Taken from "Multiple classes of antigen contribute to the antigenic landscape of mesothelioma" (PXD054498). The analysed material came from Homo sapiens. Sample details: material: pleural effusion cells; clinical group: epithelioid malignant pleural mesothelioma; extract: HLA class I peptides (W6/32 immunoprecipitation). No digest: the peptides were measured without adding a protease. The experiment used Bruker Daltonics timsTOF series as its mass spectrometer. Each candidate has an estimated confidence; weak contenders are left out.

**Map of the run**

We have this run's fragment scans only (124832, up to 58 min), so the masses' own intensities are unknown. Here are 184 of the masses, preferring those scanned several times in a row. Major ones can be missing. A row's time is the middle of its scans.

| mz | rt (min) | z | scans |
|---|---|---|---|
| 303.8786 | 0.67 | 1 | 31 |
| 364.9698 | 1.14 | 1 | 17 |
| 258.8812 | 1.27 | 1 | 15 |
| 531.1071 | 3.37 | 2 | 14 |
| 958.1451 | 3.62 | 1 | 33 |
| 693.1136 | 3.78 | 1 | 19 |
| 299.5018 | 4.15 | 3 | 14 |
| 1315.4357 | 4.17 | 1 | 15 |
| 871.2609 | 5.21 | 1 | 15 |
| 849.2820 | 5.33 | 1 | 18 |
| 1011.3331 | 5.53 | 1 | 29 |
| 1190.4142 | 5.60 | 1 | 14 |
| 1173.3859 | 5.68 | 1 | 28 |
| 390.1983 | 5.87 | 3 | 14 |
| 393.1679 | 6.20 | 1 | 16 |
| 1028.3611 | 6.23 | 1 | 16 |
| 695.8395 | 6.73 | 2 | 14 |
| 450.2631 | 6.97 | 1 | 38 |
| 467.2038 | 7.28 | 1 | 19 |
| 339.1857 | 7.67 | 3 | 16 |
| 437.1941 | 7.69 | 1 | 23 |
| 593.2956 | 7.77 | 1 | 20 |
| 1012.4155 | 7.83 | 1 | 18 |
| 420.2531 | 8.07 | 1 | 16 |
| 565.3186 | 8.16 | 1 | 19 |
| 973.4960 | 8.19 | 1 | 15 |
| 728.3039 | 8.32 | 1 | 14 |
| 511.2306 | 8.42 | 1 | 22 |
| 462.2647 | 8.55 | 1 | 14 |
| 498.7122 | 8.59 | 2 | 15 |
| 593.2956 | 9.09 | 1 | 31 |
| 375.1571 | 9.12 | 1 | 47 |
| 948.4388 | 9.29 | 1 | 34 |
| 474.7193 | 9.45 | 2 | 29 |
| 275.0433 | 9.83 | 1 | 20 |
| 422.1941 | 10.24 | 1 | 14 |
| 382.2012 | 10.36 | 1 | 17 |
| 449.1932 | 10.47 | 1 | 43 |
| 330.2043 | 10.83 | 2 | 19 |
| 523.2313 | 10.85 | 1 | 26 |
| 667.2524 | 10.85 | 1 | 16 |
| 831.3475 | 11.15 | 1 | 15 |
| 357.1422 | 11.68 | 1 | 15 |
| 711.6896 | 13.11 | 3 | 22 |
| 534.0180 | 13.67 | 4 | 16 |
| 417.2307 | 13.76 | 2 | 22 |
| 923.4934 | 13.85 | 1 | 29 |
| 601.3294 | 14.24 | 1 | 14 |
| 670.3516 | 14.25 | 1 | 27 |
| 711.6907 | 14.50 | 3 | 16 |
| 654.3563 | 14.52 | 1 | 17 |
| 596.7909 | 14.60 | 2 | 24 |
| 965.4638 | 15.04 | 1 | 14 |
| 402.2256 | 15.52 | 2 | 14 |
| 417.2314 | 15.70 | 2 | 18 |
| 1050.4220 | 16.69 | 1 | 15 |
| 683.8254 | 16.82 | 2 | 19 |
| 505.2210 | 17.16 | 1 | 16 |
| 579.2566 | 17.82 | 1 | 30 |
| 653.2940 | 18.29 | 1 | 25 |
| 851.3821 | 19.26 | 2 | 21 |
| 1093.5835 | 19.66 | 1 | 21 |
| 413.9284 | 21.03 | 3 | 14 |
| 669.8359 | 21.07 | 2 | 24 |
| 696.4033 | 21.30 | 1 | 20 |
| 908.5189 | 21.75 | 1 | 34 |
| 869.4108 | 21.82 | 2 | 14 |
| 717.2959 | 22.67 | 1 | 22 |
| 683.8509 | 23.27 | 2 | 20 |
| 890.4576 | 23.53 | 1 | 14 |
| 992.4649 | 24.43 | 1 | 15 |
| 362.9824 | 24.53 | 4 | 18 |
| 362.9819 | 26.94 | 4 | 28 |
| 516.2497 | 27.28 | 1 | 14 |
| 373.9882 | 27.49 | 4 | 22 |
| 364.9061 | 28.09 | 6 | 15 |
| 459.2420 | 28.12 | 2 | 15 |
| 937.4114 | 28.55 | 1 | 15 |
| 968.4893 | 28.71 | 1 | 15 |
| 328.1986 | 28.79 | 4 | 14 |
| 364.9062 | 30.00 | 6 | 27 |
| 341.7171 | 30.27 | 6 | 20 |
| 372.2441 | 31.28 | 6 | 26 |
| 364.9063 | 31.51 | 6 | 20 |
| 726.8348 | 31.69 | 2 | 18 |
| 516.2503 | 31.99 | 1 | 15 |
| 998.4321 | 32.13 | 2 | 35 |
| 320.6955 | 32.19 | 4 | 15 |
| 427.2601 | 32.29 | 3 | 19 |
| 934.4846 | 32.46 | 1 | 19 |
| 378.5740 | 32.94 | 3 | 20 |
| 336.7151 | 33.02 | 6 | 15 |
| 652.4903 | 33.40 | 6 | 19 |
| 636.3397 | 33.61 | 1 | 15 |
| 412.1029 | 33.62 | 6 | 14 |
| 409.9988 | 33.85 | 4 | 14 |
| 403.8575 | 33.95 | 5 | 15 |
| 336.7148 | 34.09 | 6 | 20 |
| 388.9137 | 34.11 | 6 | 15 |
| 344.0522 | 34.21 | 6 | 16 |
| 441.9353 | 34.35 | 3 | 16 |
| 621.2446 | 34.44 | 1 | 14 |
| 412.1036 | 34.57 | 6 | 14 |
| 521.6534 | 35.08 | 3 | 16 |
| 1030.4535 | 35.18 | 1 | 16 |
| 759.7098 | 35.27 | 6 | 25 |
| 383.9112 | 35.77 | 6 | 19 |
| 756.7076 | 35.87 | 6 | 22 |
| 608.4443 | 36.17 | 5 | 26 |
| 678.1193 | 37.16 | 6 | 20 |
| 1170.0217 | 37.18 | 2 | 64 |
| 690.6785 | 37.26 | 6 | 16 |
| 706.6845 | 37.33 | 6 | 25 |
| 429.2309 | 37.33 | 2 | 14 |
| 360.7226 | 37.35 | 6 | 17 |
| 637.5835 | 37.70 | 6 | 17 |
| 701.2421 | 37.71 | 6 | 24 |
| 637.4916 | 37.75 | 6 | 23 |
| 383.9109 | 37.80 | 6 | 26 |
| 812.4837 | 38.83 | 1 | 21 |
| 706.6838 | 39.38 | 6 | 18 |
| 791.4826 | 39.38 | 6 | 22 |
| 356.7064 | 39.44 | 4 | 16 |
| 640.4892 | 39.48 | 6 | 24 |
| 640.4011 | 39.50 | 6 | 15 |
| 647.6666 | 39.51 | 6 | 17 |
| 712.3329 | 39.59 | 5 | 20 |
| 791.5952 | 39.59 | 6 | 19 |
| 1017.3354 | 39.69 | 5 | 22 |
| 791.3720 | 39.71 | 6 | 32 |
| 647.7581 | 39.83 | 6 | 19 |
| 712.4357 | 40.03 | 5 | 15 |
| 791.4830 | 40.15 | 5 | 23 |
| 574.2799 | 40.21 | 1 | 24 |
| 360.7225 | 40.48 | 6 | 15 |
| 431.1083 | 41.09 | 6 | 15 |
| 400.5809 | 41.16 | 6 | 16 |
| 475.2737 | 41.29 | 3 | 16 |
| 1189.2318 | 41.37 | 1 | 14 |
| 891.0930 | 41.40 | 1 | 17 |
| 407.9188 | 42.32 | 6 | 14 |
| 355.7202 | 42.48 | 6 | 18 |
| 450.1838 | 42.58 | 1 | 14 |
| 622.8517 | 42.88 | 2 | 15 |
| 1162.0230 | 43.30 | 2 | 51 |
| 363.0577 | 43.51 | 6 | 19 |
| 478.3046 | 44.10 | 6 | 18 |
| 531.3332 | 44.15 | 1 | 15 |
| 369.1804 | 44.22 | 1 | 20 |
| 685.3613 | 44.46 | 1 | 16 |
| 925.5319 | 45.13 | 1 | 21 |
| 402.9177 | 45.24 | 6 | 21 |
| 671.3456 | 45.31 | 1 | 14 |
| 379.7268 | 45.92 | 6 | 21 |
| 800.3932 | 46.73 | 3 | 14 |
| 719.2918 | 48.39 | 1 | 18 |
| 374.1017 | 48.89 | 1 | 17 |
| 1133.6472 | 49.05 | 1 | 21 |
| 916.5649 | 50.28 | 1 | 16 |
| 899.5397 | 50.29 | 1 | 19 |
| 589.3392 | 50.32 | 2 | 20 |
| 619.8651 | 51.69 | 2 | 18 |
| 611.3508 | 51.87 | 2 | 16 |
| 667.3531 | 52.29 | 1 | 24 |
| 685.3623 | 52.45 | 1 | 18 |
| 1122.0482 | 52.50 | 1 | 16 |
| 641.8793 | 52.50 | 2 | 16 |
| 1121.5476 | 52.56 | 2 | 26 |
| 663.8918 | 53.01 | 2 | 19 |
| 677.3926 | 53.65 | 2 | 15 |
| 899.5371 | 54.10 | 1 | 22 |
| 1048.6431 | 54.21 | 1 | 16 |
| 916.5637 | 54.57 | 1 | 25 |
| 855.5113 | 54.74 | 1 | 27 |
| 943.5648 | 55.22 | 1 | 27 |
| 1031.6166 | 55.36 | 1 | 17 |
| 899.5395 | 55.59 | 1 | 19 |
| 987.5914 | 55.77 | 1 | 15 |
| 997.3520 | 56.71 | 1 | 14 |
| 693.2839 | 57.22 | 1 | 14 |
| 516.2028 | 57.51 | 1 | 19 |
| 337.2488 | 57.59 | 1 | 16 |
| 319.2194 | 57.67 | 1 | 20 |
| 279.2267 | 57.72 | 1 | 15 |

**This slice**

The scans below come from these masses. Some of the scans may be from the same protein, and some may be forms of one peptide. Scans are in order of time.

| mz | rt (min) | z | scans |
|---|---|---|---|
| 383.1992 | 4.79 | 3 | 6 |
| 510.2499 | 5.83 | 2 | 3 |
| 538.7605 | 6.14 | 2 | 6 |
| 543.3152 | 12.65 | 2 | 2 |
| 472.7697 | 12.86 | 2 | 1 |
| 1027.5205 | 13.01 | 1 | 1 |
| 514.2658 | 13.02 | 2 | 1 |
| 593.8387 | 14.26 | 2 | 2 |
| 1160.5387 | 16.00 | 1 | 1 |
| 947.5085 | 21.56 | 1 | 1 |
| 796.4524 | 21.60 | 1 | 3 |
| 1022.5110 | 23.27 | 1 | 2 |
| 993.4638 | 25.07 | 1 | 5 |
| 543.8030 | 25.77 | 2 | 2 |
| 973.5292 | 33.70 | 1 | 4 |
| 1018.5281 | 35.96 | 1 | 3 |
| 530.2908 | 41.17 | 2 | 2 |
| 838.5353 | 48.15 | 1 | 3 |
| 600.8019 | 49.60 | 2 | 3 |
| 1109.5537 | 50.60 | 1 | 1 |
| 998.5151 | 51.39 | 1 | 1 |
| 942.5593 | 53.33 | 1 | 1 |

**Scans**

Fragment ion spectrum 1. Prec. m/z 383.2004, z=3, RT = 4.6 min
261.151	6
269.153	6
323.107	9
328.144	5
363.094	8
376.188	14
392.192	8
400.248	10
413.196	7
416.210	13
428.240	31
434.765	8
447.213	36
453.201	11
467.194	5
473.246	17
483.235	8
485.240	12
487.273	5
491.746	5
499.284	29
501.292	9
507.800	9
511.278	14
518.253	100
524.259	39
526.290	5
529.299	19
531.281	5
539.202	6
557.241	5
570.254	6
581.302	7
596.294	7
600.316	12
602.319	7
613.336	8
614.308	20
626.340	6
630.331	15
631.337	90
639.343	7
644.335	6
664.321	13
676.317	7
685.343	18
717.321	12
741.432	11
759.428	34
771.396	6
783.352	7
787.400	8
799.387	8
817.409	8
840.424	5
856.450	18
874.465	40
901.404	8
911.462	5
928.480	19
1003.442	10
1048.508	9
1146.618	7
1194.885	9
Top hit: TTADKIAADNK
Conf.: 99%
Protein: Immunoglobulin G-binding protein A (spa, P38507, Staphylococcus aureus), a common contaminant
Ion assignments:
518.253: y5+
631.337: y6+
874.465: y8+
447.213: y4+
759.428: y7+
428.240: internal ADKI
614.308: y6-NH3+
928.480: y9-NH3+
856.450: y8-H2O+
473.246: y9++
630.331: b6+
376.188: y3+
416.210: internal TADK
741.432: y7-H2O+
261.151: y2+

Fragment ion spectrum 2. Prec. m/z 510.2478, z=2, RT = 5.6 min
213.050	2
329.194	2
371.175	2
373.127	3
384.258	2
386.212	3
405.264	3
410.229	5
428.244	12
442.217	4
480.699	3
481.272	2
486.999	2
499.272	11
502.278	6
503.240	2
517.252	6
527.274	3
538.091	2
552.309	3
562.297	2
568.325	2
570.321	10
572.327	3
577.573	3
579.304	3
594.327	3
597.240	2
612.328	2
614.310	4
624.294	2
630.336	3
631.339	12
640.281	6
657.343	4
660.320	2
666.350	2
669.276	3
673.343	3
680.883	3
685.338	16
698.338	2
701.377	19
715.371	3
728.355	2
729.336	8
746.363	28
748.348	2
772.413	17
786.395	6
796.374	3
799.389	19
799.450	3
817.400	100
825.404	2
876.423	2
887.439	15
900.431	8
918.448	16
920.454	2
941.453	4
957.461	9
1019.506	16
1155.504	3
Against scan 1, the neutral mass is about 128.10 Da lighter. Shared peaks include scan 1's b6+. Shifted by that mass: that scan's y6+ to 503.240 (y5+ here), y7+ to 631.339 (y6+ here), y8+ to 746.363 (y7+ here).
Top hit: TTADKIAADN
Conf.: 99%
Protein: Immunoglobulin G-binding protein A (spa, P38507, Staphylococcus aureus), a common contaminant
Ion assignments:
817.400: y8+
746.363: y7+
799.389: y8-H2O+
701.377: b7+
772.413: b8+
918.448: y9+
887.439: b9+
428.244: internal ADKI
631.339: y6+
729.336: y7-NH3+
900.431: y9-H2O+
517.252: b5+
614.310: y6-NH3+
630.336: b6+
373.127: y4-NH3+
728.355: y7-H2O+
503.240: y5+
612.328: b6-H2O+
384.258: internal KIAA

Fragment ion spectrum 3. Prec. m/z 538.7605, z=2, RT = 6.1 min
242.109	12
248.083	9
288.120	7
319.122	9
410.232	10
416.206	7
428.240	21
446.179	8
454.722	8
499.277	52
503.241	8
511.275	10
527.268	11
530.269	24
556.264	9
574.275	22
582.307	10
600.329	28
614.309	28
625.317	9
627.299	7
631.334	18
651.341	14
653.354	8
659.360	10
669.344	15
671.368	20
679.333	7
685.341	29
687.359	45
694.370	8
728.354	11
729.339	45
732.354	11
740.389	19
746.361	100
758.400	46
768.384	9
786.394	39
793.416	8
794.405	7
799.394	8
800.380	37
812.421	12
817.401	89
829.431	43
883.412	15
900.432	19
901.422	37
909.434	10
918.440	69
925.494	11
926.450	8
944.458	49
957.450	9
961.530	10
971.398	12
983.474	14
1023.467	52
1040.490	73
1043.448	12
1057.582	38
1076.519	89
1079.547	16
Compared with scan 2, this peptide measures about 57.03 Da heavier. The peaks in common include scan 2's y5+, y6+, y7+, y8+ and y9+. Moved by the same mass: scan 2's b5+ to 574.275 (b6+ here), b6+ to 687.359 (b7+ here), b7+ to 758.400 (b8+ here), b8+ to 829.431 (b9+ here), b9+ to 944.458 (b10+ here).
Top hit: GTTADKIAADN
Conf.: 99%
Protein: Immunoglobulin G-binding protein A (spa, P38507, Staphylococcus aureus), a common contaminant
Ion assignments:
746.361: y7+
817.401: y8+
1076.519: precursor+
918.440: y9+
944.458: b10+
758.400: b8+
687.359: b7+
729.339: y7-NH3+
829.431: b9+
901.422: y9-NH3+
800.380: y8-NH3+
614.309: y6-NH3+
574.275: b6+
428.240: internal ADKI
900.432: y9-H2O+
740.389: b8-H2O+
631.334: y6+
669.344: b7-H2O+
242.109: b3-H2O+
728.354: y7-H2O+
659.360: a7+
556.264: b6-H2O+
319.122: y3+
248.083: y2+
503.241: y5+
926.450: b10-H2O+
446.179: b5+
799.394: y8-H2O+
288.120: internal TAD
416.206: internal TADK

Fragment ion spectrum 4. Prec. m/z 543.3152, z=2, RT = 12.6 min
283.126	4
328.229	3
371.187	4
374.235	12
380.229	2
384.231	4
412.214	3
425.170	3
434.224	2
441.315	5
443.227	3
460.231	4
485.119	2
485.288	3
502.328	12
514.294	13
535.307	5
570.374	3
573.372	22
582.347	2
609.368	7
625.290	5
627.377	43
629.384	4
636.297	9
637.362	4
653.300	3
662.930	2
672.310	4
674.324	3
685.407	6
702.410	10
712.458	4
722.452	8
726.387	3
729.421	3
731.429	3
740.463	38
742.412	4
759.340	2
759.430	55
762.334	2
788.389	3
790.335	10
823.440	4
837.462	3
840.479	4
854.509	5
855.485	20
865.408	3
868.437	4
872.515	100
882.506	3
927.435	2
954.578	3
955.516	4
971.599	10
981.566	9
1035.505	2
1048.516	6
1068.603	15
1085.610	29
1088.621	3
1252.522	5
Top hit: NVLGEAKKLN
Conf.: 99%
Protein: Immunoglobulin G-binding protein A (spa, P38507, Staphylococcus aureus), a common contaminant
Ion assignments:
872.515: y8+
759.430: y7+
1085.610: precursor+
573.372: y5+
855.485: y8-NH3+
374.235: y3+
502.328: y4+
971.599: y9+
702.410: y6+
685.407: y6-NH3+
441.315: internal AKKL
854.509: y8-H2O+
371.187: internal LGEA
742.412: y7-NH3+
840.479: b8+
823.440: b8-NH3+
384.231: b4+
485.288: y4-NH3+
954.578: y9-NH3+
328.229: internal AKK
380.229: y7++

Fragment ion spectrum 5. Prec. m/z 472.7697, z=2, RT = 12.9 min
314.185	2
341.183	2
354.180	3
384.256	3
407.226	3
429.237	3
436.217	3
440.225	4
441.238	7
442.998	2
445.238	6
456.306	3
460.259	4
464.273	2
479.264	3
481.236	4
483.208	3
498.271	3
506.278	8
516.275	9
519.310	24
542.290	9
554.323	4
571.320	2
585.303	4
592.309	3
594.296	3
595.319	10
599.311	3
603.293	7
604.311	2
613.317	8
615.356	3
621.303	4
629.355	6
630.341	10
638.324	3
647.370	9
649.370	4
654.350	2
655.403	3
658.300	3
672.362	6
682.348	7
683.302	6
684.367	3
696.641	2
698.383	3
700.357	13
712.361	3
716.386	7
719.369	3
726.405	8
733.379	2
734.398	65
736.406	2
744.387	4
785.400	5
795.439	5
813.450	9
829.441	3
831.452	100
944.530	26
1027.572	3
Top hit: LPSQKTASL
Conf.: 99%
Protein: Ribosomal RNA processing protein 1 homolog B (RRP1B, Q14684)
Ion assignments:
831.452: y8+
734.398: y7+
944.530: precursor+
519.310: y5+
630.341: y6-NH3+
813.450: b8+
647.370: y6+
542.290: internal PSQKT
726.405: b7+
716.386: y7-H2O+
441.238: internal PSQK
629.355: y6-H2O+
445.238: internal SQKT
795.439: b8-H2O+
554.323: b5+
407.226: b8++
429.237: internal QKTA

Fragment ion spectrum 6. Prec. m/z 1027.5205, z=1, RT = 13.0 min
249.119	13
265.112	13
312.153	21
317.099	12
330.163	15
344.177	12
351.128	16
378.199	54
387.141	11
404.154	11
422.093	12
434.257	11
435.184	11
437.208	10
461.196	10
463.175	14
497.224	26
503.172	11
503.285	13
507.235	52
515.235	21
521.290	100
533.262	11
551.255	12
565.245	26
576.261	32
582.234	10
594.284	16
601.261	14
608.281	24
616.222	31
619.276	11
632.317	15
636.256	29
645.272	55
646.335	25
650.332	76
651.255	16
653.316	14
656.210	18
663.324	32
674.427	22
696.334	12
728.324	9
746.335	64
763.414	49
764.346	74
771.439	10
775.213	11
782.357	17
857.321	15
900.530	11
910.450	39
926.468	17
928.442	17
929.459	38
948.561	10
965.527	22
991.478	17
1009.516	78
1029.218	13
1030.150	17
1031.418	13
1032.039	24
Top hit: TYIESSTKV
Conf.: 99%
Protein: Putative lipid scramblase CLPTM1 (CLPTM1, O96005)
Ion assignments:
521.290: y5+
1009.516: precursor-H2O+
650.332: y6+
764.346: b7-H2O+
378.199: b3+
507.235: b4+
763.414: y7+
910.450: b8+
576.261: b5-H2O+
312.153: internal IES-H2O
782.357: b7+
926.468: y8+
594.284: b5+
632.317: y6-H2O+
330.163: internal IES
265.112: b2+
503.285: y5-H2O+
434.257: y4+

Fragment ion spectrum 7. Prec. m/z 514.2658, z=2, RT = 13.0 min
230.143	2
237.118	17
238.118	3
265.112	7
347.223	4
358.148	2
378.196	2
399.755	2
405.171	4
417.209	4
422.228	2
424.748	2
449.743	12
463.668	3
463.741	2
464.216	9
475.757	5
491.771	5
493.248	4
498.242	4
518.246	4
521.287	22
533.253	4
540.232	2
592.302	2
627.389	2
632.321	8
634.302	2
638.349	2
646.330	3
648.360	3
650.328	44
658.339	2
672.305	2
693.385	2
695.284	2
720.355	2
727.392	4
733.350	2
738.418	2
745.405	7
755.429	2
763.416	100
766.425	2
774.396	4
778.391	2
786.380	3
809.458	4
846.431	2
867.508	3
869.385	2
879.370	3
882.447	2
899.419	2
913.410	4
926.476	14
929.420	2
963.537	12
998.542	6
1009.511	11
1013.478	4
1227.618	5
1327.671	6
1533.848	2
Same neutral mass as scan 6, at another charge and at about the same time. The peaks in common include scan 6's b2+, b3+, y5+, y6+, y7+ and y8+.
Top hit: TYIESSTKV
Conf.: 99%
Protein: Putative lipid scramblase CLPTM1 (CLPTM1, O96005)
Ion assignments:
763.416: y7+
650.328: y6+
521.287: y5+
237.118: a2+
926.476: y8+
632.321: y6-H2O+
265.112: b2+
745.405: y7-H2O+
347.223: y3+
238.118: a2+ isotope
463.741: y8++
378.196: b3+
230.143: internal TK

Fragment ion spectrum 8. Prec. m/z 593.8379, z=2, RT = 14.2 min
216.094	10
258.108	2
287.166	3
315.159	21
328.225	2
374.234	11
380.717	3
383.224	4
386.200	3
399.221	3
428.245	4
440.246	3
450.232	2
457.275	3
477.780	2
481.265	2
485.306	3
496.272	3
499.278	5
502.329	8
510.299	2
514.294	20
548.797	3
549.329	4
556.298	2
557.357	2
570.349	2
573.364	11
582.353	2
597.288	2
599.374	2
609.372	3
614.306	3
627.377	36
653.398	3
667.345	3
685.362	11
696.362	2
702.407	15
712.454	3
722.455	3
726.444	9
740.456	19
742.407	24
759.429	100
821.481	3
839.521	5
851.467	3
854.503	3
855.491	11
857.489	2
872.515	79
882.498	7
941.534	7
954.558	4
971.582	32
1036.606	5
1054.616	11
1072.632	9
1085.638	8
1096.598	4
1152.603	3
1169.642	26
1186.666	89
Against scan 4, the neutral mass is about 101.05 Da heavier. Shared peaks include that scan's y3+, y4+, y5+, y6+, y7+, y8+ and y9+. Moved by the same mass: that scan's b8+ to 941.534 (b9+ here).
Top hit: TNVLGEAKKLN
Conf.: 99%
Protein: Immunoglobulin G-binding protein A (spa, P38507, Staphylococcus aureus), a common contaminant
Ion assignments:
759.429: y7+
1186.666: precursor+
872.515: y8+
971.582: y9+
742.407: y7-NH3+
315.159: b3+
702.407: y6+
374.234: y3+
573.364: y5+
855.491: y8-NH3+
1054.616: b10+
216.094: b2+
1085.638: y10+
502.329: y4+
941.534: b9+
1036.606: b10-H2O+
954.558: y9-NH3+
428.245: b4+
399.221: internal VLGE
485.306: y4-NH3+
457.275: internal EAKK
854.503: y8-H2O+
614.306: b6+
386.200: internal GEAK
287.166: a3+
667.345: b7-H2O+
477.780: y9-NH3++
258.108: internal GEA
328.225: internal AKK
597.288: b6-NH3+

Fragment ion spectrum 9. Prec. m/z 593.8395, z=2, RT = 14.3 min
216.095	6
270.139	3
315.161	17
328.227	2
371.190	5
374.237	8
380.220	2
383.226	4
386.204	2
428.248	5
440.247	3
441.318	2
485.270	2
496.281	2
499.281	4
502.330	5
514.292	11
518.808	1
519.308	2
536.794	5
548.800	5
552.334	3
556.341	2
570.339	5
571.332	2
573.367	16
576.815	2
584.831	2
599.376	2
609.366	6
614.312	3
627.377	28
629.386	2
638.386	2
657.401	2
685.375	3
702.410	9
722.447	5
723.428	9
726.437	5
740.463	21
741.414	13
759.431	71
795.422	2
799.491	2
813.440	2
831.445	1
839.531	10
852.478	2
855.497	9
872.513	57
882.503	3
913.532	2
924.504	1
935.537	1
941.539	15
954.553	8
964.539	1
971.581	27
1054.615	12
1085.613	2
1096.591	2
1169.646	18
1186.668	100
The same precursor as scan 8 and at about the same time. Recurring here: scan 8's b10+, y3+, y4+, y5+, y6+, y7+, y8+ and y9+.
Top hit: TNVLGEAKKLN
Conf.: 99%
Protein: Immunoglobulin G-binding protein A (spa, P38507, Staphylococcus aureus), a common contaminant
Ion assignments:
1186.668: precursor+
759.431: y7+
872.513: y8+
971.581: y9+
315.161: b3+
573.367: y5+
941.539: b9+
741.414: y7-H2O+
1054.615: b10+
702.410: y6+
855.497: y8-NH3+
954.553: y9-NH3+
374.237: y3+
216.095: b2+
428.248: b4+
502.330: y4+
371.190: internal LGEA
614.312: b6+
685.375: y6-NH3+
1085.613: y10+
795.422: b8-H2O+
584.831: precursor-H2O++
386.204: internal GEAK
556.341: y5-NH3+
380.220: y7++
328.227: internal AKK
813.440: b8+
441.318: internal AKKL
913.532: a9+
485.270: b5+
924.504: b9-NH3+
518.808: b10-H2O++

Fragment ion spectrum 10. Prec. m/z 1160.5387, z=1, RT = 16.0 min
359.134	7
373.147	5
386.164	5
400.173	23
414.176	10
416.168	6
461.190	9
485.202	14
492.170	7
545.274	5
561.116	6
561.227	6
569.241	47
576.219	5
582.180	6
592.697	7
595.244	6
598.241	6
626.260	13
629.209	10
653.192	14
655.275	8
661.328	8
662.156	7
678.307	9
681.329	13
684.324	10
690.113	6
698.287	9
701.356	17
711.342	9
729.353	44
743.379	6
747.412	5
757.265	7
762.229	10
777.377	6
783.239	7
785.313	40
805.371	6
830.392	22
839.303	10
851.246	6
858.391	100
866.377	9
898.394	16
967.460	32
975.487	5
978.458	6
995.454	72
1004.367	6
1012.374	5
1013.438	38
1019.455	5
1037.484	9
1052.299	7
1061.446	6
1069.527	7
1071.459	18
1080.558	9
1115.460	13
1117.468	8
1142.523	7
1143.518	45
Top hit: VYISEHEHF
Conf.: 99%
Protein: Putative lipid scramblase CLPTM1 (CLPTM1, O96005)
Ion assignments:
858.391: b7+
995.454: b8+
569.241: y4+
1143.518: precursor-NH3+
729.353: b6+
785.313: y6+
967.460: a8+
830.392: a7+
701.356: a6+
898.394: y7+
414.176: y3-H2O+
711.342: b6-H2O+
698.287: y5+
1142.523: precursor-H2O+
1061.446: y8+

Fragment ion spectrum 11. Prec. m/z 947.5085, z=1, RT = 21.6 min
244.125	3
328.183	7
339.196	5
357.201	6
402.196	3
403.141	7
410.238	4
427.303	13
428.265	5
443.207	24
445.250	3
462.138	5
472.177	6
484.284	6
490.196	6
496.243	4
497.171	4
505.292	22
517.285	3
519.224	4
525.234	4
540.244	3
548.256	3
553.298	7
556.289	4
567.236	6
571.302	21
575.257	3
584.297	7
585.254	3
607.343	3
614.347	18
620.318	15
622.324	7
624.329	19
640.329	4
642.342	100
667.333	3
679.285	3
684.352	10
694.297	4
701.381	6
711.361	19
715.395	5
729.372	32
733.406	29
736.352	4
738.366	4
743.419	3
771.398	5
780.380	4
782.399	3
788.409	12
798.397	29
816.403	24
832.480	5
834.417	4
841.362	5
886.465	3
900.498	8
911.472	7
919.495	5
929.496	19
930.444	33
Top hit: DVLDKASSL
Conf.: 90%
Protein: Talin-1 (TLN1, Q9Y490)
Ion assignments:
642.342: b6+
729.372: b7+
798.397: b8-H2O+
733.406: y7+
443.207: b4+
816.403: b8+
505.292: y5+
571.302: b5+
624.329: b6-H2O+
929.496: precursor-H2O+
711.361: b7-H2O+
614.347: a6+
620.318: y6+
788.409: a8+
328.183: b3+
553.298: b5-H2O+
701.381: a7+
832.480: y8+
715.395: y7-H2O+
402.196: internal DKAS
244.125: internal DK

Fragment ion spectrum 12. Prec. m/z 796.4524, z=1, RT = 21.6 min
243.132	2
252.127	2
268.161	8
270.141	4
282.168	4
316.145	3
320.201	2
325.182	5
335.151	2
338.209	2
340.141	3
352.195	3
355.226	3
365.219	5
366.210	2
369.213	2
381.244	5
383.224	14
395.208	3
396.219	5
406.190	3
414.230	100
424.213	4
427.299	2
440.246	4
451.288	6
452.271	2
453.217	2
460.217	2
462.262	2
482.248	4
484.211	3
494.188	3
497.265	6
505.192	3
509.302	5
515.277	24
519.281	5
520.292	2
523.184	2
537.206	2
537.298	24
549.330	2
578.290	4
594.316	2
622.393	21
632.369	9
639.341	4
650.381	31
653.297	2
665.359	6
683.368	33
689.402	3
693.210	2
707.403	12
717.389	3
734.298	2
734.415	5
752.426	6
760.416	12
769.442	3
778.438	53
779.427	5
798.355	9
Top hit: IPATPGIGA
Conf.: 99%
Protein: Vacuolar protein sorting-associated protein 28 homolog (VPS28, Q9UK41)
Ion assignments:
414.230: y5+
778.438: precursor-H2O+
683.368: y8+
650.381: b7+
537.298: b6+
515.277: y6+
622.393: a7+
383.224: b4+
707.403: b8+
632.369: b7-H2O+
268.161: internal PGI
665.359: y8-H2O+
497.265: y6-H2O+
779.427: precursor-NH3+
325.182: internal PGIG
365.219: b4-H2O+
509.302: a6+
270.141: internal PAT
424.213: internal PATPG
355.226: a4+
369.213: internal TPGI
252.127: internal PAT-H2O
462.262: b5-H2O+

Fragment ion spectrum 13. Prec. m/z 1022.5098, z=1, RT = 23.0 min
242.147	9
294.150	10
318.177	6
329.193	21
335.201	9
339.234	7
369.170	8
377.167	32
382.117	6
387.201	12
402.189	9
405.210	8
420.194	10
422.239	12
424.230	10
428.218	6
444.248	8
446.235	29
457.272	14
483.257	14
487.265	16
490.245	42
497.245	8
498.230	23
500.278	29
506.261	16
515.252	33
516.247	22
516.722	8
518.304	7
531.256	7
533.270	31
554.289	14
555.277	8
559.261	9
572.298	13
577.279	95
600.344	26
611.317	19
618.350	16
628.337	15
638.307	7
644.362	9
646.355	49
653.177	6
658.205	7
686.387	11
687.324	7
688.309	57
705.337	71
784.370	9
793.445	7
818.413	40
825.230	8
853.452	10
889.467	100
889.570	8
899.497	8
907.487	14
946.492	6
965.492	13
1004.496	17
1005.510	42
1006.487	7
Top hit: GFIQSLKDD
Conf.: 99%
Protein: Immunoglobulin G-binding protein A (spa, P38507, Staphylococcus aureus), a common contaminant
Ion assignments:
889.467: b8+
577.279: y5+
705.337: y6+
688.309: y6-NH3+
646.355: b6+
1005.510: precursor-NH3+
490.245: y4+
818.413: y7+
515.252: b5-H2O+
377.167: y3+
533.270: b5+
446.235: b4+
516.247: b5-NH3+
1004.496: precursor-H2O+
618.350: a6+
628.337: b6-H2O+
457.272: internal QSLK
965.492: y8+
559.261: y5-H2O+
242.147: internal IQ
444.248: internal SLKD
687.324: y6-H2O+
318.177: b3+
428.218: b4-H2O+

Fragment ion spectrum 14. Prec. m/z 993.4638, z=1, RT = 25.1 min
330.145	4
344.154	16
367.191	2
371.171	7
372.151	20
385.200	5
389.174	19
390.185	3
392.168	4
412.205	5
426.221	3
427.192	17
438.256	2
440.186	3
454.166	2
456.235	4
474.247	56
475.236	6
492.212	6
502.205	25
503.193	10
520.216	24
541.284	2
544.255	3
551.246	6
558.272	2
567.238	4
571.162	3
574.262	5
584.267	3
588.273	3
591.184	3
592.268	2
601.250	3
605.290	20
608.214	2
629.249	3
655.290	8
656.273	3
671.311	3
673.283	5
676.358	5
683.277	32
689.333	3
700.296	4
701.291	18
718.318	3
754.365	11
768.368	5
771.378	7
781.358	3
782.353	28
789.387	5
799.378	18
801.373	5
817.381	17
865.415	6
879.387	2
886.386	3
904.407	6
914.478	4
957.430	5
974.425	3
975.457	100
Top hit: QPYMPTVSA
Conf.: 99%
Protein: Methionine--tRNA ligase, cytoplasmic (MARS1, P56192)
Ion assignments:
975.457: precursor-H2O+
474.247: y5+
502.205: b4-H2O+
520.216: b4+
605.290: y6+
389.174: b3+
701.291: b6-NH3+
799.378: b7-H2O+
817.381: b7+
503.193: b4-NH3+
904.407: b8+
865.415: y8+
789.387: a7+
768.368: y7+
385.200: internal PTVS
700.296: b6-H2O+
456.235: y5-H2O+
330.145: internal MPT
886.386: b8-H2O+
718.318: b6+
689.333: internal PYMPTV

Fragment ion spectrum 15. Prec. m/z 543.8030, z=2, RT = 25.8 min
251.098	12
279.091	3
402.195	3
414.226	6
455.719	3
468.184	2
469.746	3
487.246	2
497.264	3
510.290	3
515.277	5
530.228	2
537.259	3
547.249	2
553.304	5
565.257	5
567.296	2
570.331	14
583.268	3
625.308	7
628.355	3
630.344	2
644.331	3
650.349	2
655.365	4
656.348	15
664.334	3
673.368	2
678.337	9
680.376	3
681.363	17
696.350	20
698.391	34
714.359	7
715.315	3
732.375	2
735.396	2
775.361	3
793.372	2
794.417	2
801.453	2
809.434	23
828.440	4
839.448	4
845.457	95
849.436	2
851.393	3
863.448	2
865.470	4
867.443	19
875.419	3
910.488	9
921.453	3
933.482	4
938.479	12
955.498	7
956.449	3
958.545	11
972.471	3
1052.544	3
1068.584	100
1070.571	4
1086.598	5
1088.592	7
Top hit: QLFQRPNAL
Conf.: 99%
Protein: Pumilio homolog 1 (PUM1, Q14671)
Ion assignments:
845.457: y7+
698.391: y6+
867.443: b7-NH3+
681.363: y6-NH3+
656.348: b5-NH3+
570.331: y5+
938.479: b8-NH3+
958.545: y8+
955.498: b8+
414.226: y4+
1086.598: precursor+
553.304: y5-NH3+
828.440: y7-NH3+
655.365: b5-H2O+
469.746: b8-NH3++
673.368: b5+

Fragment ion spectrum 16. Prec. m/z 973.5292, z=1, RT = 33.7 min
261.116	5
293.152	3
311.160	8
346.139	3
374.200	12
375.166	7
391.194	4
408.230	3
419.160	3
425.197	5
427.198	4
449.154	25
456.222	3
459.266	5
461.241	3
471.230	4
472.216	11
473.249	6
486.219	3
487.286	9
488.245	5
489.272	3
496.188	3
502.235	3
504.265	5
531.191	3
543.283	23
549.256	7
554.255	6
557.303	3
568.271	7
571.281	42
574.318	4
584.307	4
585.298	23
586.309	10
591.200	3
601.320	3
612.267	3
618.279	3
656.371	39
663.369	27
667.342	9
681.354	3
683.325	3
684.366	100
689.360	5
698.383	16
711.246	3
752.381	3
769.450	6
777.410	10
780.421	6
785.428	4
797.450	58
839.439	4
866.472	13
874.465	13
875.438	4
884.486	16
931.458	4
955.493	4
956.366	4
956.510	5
Top hit: VPNPYIISA
Conf.: 99%
Protein: Pumilio homolog 1 (PUM1, Q14671) (or a close relative)
Ion assignments:
684.366: b6+
797.450: b7+
571.281: b5+
656.371: a6+
663.369: y6+
543.283: a5+
585.298: internal PNPYI
884.486: b8+
698.383: internal PNPYII
866.472: b8-H2O+
874.465: y8+
374.200: internal PYI
472.216: internal PNPY
777.410: y7+
586.309: internal PNPYI isotope
667.342: b6-NH3+
487.286: internal PYII
375.166: internal NPY
554.255: b5-NH3+
769.450: a7+
780.421: b7-NH3+
488.245: internal NPYI
956.510: precursor-NH3+
391.194: b4-NH3+
574.318: internal PYIIS
408.230: b4+

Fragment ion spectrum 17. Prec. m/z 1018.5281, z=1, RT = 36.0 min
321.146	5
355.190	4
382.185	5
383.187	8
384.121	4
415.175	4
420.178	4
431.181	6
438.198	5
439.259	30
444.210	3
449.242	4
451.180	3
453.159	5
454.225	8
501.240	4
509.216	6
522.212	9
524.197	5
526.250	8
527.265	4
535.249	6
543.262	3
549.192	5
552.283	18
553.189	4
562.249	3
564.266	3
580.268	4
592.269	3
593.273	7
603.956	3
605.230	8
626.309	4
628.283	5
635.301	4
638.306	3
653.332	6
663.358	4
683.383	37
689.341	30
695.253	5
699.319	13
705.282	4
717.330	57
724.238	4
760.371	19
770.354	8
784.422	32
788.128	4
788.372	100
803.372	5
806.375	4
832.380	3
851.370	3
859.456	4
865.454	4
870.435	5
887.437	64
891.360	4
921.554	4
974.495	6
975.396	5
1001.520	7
Top hit: AYTPFHAVL
Conf.: 99%
Protein: Integrator complex subunit 14 (INTS14, Q96SY0)
Ion assignments:
788.372: b7+
887.437: b8+
717.330: b6+
683.383: y6+
784.422: y7+
689.341: a6+
439.259: y4+
760.371: a7+
552.283: a5+
699.319: b6-H2O+
770.354: b7-H2O+
1001.520: precursor-NH3+
382.185: internal PFH
580.268: b5+
562.249: b5-H2O+

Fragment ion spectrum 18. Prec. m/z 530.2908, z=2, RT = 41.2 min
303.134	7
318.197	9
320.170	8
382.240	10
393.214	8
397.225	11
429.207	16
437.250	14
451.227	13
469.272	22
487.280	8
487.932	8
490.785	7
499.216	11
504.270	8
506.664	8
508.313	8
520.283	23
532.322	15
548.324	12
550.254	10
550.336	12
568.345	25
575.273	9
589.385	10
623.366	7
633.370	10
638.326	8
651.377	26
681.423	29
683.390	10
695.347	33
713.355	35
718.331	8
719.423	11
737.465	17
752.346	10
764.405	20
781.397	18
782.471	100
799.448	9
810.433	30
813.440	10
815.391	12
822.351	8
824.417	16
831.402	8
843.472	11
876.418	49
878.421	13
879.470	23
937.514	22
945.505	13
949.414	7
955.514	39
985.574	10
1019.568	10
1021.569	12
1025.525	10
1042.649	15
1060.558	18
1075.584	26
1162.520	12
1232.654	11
Top hit: NYTLVSHLI
Conf.: 99%
Protein: Methionine--tRNA ligase, cytoplasmic (MARS1, P56192)
Ion assignments:
782.471: y7+
681.423: y6+
568.345: y5+
469.272: y4+
437.250: internal LVSH
550.336: y5-H2O+
815.391: b7+
382.240: y3+

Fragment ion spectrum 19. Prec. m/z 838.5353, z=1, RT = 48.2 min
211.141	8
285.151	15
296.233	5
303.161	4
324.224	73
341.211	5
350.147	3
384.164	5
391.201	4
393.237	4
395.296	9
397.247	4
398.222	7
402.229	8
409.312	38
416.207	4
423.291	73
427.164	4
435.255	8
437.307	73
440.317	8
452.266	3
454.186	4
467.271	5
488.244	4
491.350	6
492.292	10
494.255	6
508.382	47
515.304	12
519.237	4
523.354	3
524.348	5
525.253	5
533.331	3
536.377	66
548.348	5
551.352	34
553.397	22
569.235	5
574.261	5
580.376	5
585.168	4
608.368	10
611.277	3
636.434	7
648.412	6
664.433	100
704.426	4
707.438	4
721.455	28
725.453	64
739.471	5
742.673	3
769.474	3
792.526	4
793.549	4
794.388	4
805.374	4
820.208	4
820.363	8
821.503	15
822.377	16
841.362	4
Top hit: IPLLVQGV
Conf.: 99%
Protein: Talin-1 (TLN1, Q9Y490)
Ion assignments:
664.433: b6+
423.291: internal PLLV
324.224: b3+
437.307: b4+
536.377: b5+
725.453: y7+
508.382: a5+
409.312: a4+
551.352: internal PLLVQ
721.455: b7+
285.151: y3-H2O+
821.503: precursor-NH3+
515.304: y5+
608.368: internal PLLVQG
211.141: b2+
402.229: y4+
636.434: a6+
341.211: internal LVQ
296.233: a3+
303.161: y3+
704.426: b7-NH3+

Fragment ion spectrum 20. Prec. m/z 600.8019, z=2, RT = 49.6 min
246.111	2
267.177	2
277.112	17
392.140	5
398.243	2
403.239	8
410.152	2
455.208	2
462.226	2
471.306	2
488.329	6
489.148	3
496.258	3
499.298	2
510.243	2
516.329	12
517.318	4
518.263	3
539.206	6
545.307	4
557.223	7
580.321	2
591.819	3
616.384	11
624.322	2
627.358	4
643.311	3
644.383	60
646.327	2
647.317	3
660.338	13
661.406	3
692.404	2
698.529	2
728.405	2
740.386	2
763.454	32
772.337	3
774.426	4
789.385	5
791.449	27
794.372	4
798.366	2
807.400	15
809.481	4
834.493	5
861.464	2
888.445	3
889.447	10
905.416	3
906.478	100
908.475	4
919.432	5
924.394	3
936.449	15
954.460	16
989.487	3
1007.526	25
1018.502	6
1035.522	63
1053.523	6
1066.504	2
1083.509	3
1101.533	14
Top hit: VFRLQFDEF
Conf.: 99%
Protein: F-box/WD repeat-containing protein 11 (FBXW11, Q9UKB1) (or a close relative)
Ion assignments:
906.478: b7+
1035.522: b8+
644.383: b5+
763.454: a6+
791.449: b6+
1007.526: a8+
277.112: y2-H2O+
954.460: y7+
936.449: y7-H2O+
1101.533: y8+
516.329: b4+
616.384: a5+
889.447: b7-NH3+
403.239: b3+
557.223: y4+
488.329: a4+
1018.502: b8-NH3+
539.206: y4-H2O+
392.140: y3-H2O+
774.426: b6-NH3+
627.358: b5-NH3+
518.263: b8++
1083.509: y8-H2O+
410.152: y3+
398.243: internal RLQ
499.298: b4-NH3+
798.366: y6+

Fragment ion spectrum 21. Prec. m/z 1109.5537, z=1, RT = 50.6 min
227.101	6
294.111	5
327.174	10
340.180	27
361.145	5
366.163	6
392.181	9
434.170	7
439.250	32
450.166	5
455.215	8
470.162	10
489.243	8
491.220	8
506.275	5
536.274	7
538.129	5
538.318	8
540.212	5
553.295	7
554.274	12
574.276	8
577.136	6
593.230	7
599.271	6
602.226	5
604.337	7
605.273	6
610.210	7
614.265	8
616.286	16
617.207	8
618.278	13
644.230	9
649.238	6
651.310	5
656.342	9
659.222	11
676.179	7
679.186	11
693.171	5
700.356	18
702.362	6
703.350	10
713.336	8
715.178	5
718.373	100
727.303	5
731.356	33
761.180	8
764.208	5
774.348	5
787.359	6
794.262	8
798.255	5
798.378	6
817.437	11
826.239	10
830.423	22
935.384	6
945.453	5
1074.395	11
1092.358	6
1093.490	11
Top hit: EYVPEIVNF
Conf.: 99%
Protein: Cysteine--tRNA ligase, cytoplasmic (CARS1, P49589)
Ion assignments:
718.373: y6+
731.356: b6+
439.250: internal VPEI
340.180: internal PEI
830.423: b7+
700.356: y6-H2O+
618.278: b5+
817.437: y7+
392.181: b3+
489.243: b4+
713.336: b6-H2O+
553.295: internal PEIVN

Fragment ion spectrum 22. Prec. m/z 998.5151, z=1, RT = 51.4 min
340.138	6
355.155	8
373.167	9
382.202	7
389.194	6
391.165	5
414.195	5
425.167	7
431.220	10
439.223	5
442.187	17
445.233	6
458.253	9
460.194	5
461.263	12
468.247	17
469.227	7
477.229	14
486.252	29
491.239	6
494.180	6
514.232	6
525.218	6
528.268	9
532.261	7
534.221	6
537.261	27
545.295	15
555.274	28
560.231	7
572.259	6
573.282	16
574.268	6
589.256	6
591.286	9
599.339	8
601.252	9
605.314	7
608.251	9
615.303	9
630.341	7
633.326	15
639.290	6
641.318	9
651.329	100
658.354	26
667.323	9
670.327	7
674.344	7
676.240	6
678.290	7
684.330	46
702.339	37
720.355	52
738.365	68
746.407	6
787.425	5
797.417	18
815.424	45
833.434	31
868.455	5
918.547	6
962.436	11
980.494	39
Top hit: LFSPSSTLF
Conf.: 99%
Protein: Pumilio homolog 1 (PUM1, Q14671)
Ion assignments:
651.329: y6+
738.365: y7+
720.355: b7+
815.424: b8-H2O+
980.494: precursor-H2O+
702.339: b7-H2O+
833.434: b8+
486.252: internal PSSTL
633.326: y6-H2O+
373.167: internal PSST
532.261: b5+
445.233: b4+
389.194: internal SSTL

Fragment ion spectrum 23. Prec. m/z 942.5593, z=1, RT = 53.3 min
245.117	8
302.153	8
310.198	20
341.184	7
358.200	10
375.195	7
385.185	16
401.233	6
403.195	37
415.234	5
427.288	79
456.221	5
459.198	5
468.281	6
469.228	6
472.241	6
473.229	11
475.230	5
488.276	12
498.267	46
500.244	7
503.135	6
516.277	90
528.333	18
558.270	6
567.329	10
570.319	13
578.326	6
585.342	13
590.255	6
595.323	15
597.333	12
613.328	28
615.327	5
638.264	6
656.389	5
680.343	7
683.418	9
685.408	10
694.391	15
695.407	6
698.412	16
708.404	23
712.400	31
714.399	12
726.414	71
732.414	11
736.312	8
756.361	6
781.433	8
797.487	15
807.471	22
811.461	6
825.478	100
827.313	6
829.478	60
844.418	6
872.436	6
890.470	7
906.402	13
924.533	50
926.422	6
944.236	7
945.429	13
Top hit: IPFGTPIVV
Conf.: 99%
Protein: Sideroflexin-5 (SFXN5, Q8TD22)
Ion assignments:
825.478: b8+
516.277: b5+
427.288: y4+
726.414: b7+
829.478: y8+
924.533: precursor-H2O+
498.267: b5-H2O+
403.195: internal PFGT
613.328: b6+
708.404: b7-H2O+
807.471: b8-H2O+
528.333: y5+
698.412: a7+
595.323: b6-H2O+
797.487: a8+
585.342: y6+
488.276: a5+
714.399: y7-H2O+
732.414: y7+
358.200: b3+
567.329: y6-H2O+
500.244: internal PFGTP
811.461: y8-H2O+
415.234: b4+

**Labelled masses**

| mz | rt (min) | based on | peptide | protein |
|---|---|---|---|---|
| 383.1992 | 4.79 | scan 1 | TTADKIAADNK | spa of Staphylococcus aureus, a contaminant |
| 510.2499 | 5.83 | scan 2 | TTADKIAADN | spa of Staphylococcus aureus, a contaminant |
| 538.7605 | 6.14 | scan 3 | GTTADKIAADN | spa of Staphylococcus aureus, a contaminant |
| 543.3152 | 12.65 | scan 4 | NVLGEAKKLN | spa of Staphylococcus aureus, a contaminant |
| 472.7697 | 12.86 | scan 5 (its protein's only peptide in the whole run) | LPSQKTASL | RRP1B (rests on one peptide) |
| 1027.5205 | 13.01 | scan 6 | TYIESSTKV | CLPTM1 |
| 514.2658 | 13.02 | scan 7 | TYIESSTKV | CLPTM1 |
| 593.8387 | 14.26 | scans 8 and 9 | TNVLGEAKKLN | spa of Staphylococcus aureus, a contaminant |
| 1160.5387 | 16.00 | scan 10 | VYISEHEHF | CLPTM1 |
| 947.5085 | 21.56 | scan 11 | DVLDKASSL | TLN1 |
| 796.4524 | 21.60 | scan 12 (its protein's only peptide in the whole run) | IPATPGIGA | VPS28 (rests on one peptide) |
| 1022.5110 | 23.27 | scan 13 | GFIQSLKDD | spa of Staphylococcus aureus, a contaminant |
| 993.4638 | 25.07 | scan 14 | QPYMPTVSA | MARS1 |
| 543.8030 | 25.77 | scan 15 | QLFQRPNAL | PUM1 |
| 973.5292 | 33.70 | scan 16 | VPNPYIISA | PUM1 (or a close relative) |
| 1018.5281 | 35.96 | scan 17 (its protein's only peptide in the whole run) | AYTPFHAVL | INTS14 (rests on one peptide) |
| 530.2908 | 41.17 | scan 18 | NYTLVSHLI | MARS1 |
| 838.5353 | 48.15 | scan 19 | IPLLVQGV | TLN1 |
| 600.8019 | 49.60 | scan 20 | VFRLQFDEF | FBXW11 (or a close relative) |
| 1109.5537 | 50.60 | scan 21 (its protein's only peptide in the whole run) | EYVPEIVNF | CARS1 (rests on one peptide) |
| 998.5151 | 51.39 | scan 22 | LFSPSSTLF | PUM1 |
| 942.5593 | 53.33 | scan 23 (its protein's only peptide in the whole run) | IPFGTPIVV | SFXN5 (rests on one peptide) |

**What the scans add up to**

- Scans 1, 2, 3, 4, 8, 9 and 13: 6 peptides of Immunoglobulin G-binding protein A (spa, P38507, Staphylococcus aureus), a common contaminant. These scans cover residues 63-71, 137-147 and 431-442 of its 508 residues.
- Scans 6, 7 and 10: 2 peptides of Putative lipid scramblase CLPTM1 (CLPTM1, O96005). These scans cover residues 107-115 and 462-470 of its 669 residues.
- Scans 11 and 19: 2 peptides of Talin-1 (TLN1, Q9Y490). These scans cover residues 963-970 and 1157-1165 of its 2541 residues.
- Scans 14 and 18: 2 peptides of Methionine--tRNA ligase, cytoplasmic (MARS1, P56192). These scans cover residues 574-582 and 757-765 of its 900 residues.
- Scans 15, 16 and 22: 3 peptides of Pumilio homolog 1 (PUM1, Q14671). These scans cover residues 386-394, 425-433 and 804-812 of its 1186 residues. 1 of the peptides could also come from a close relative.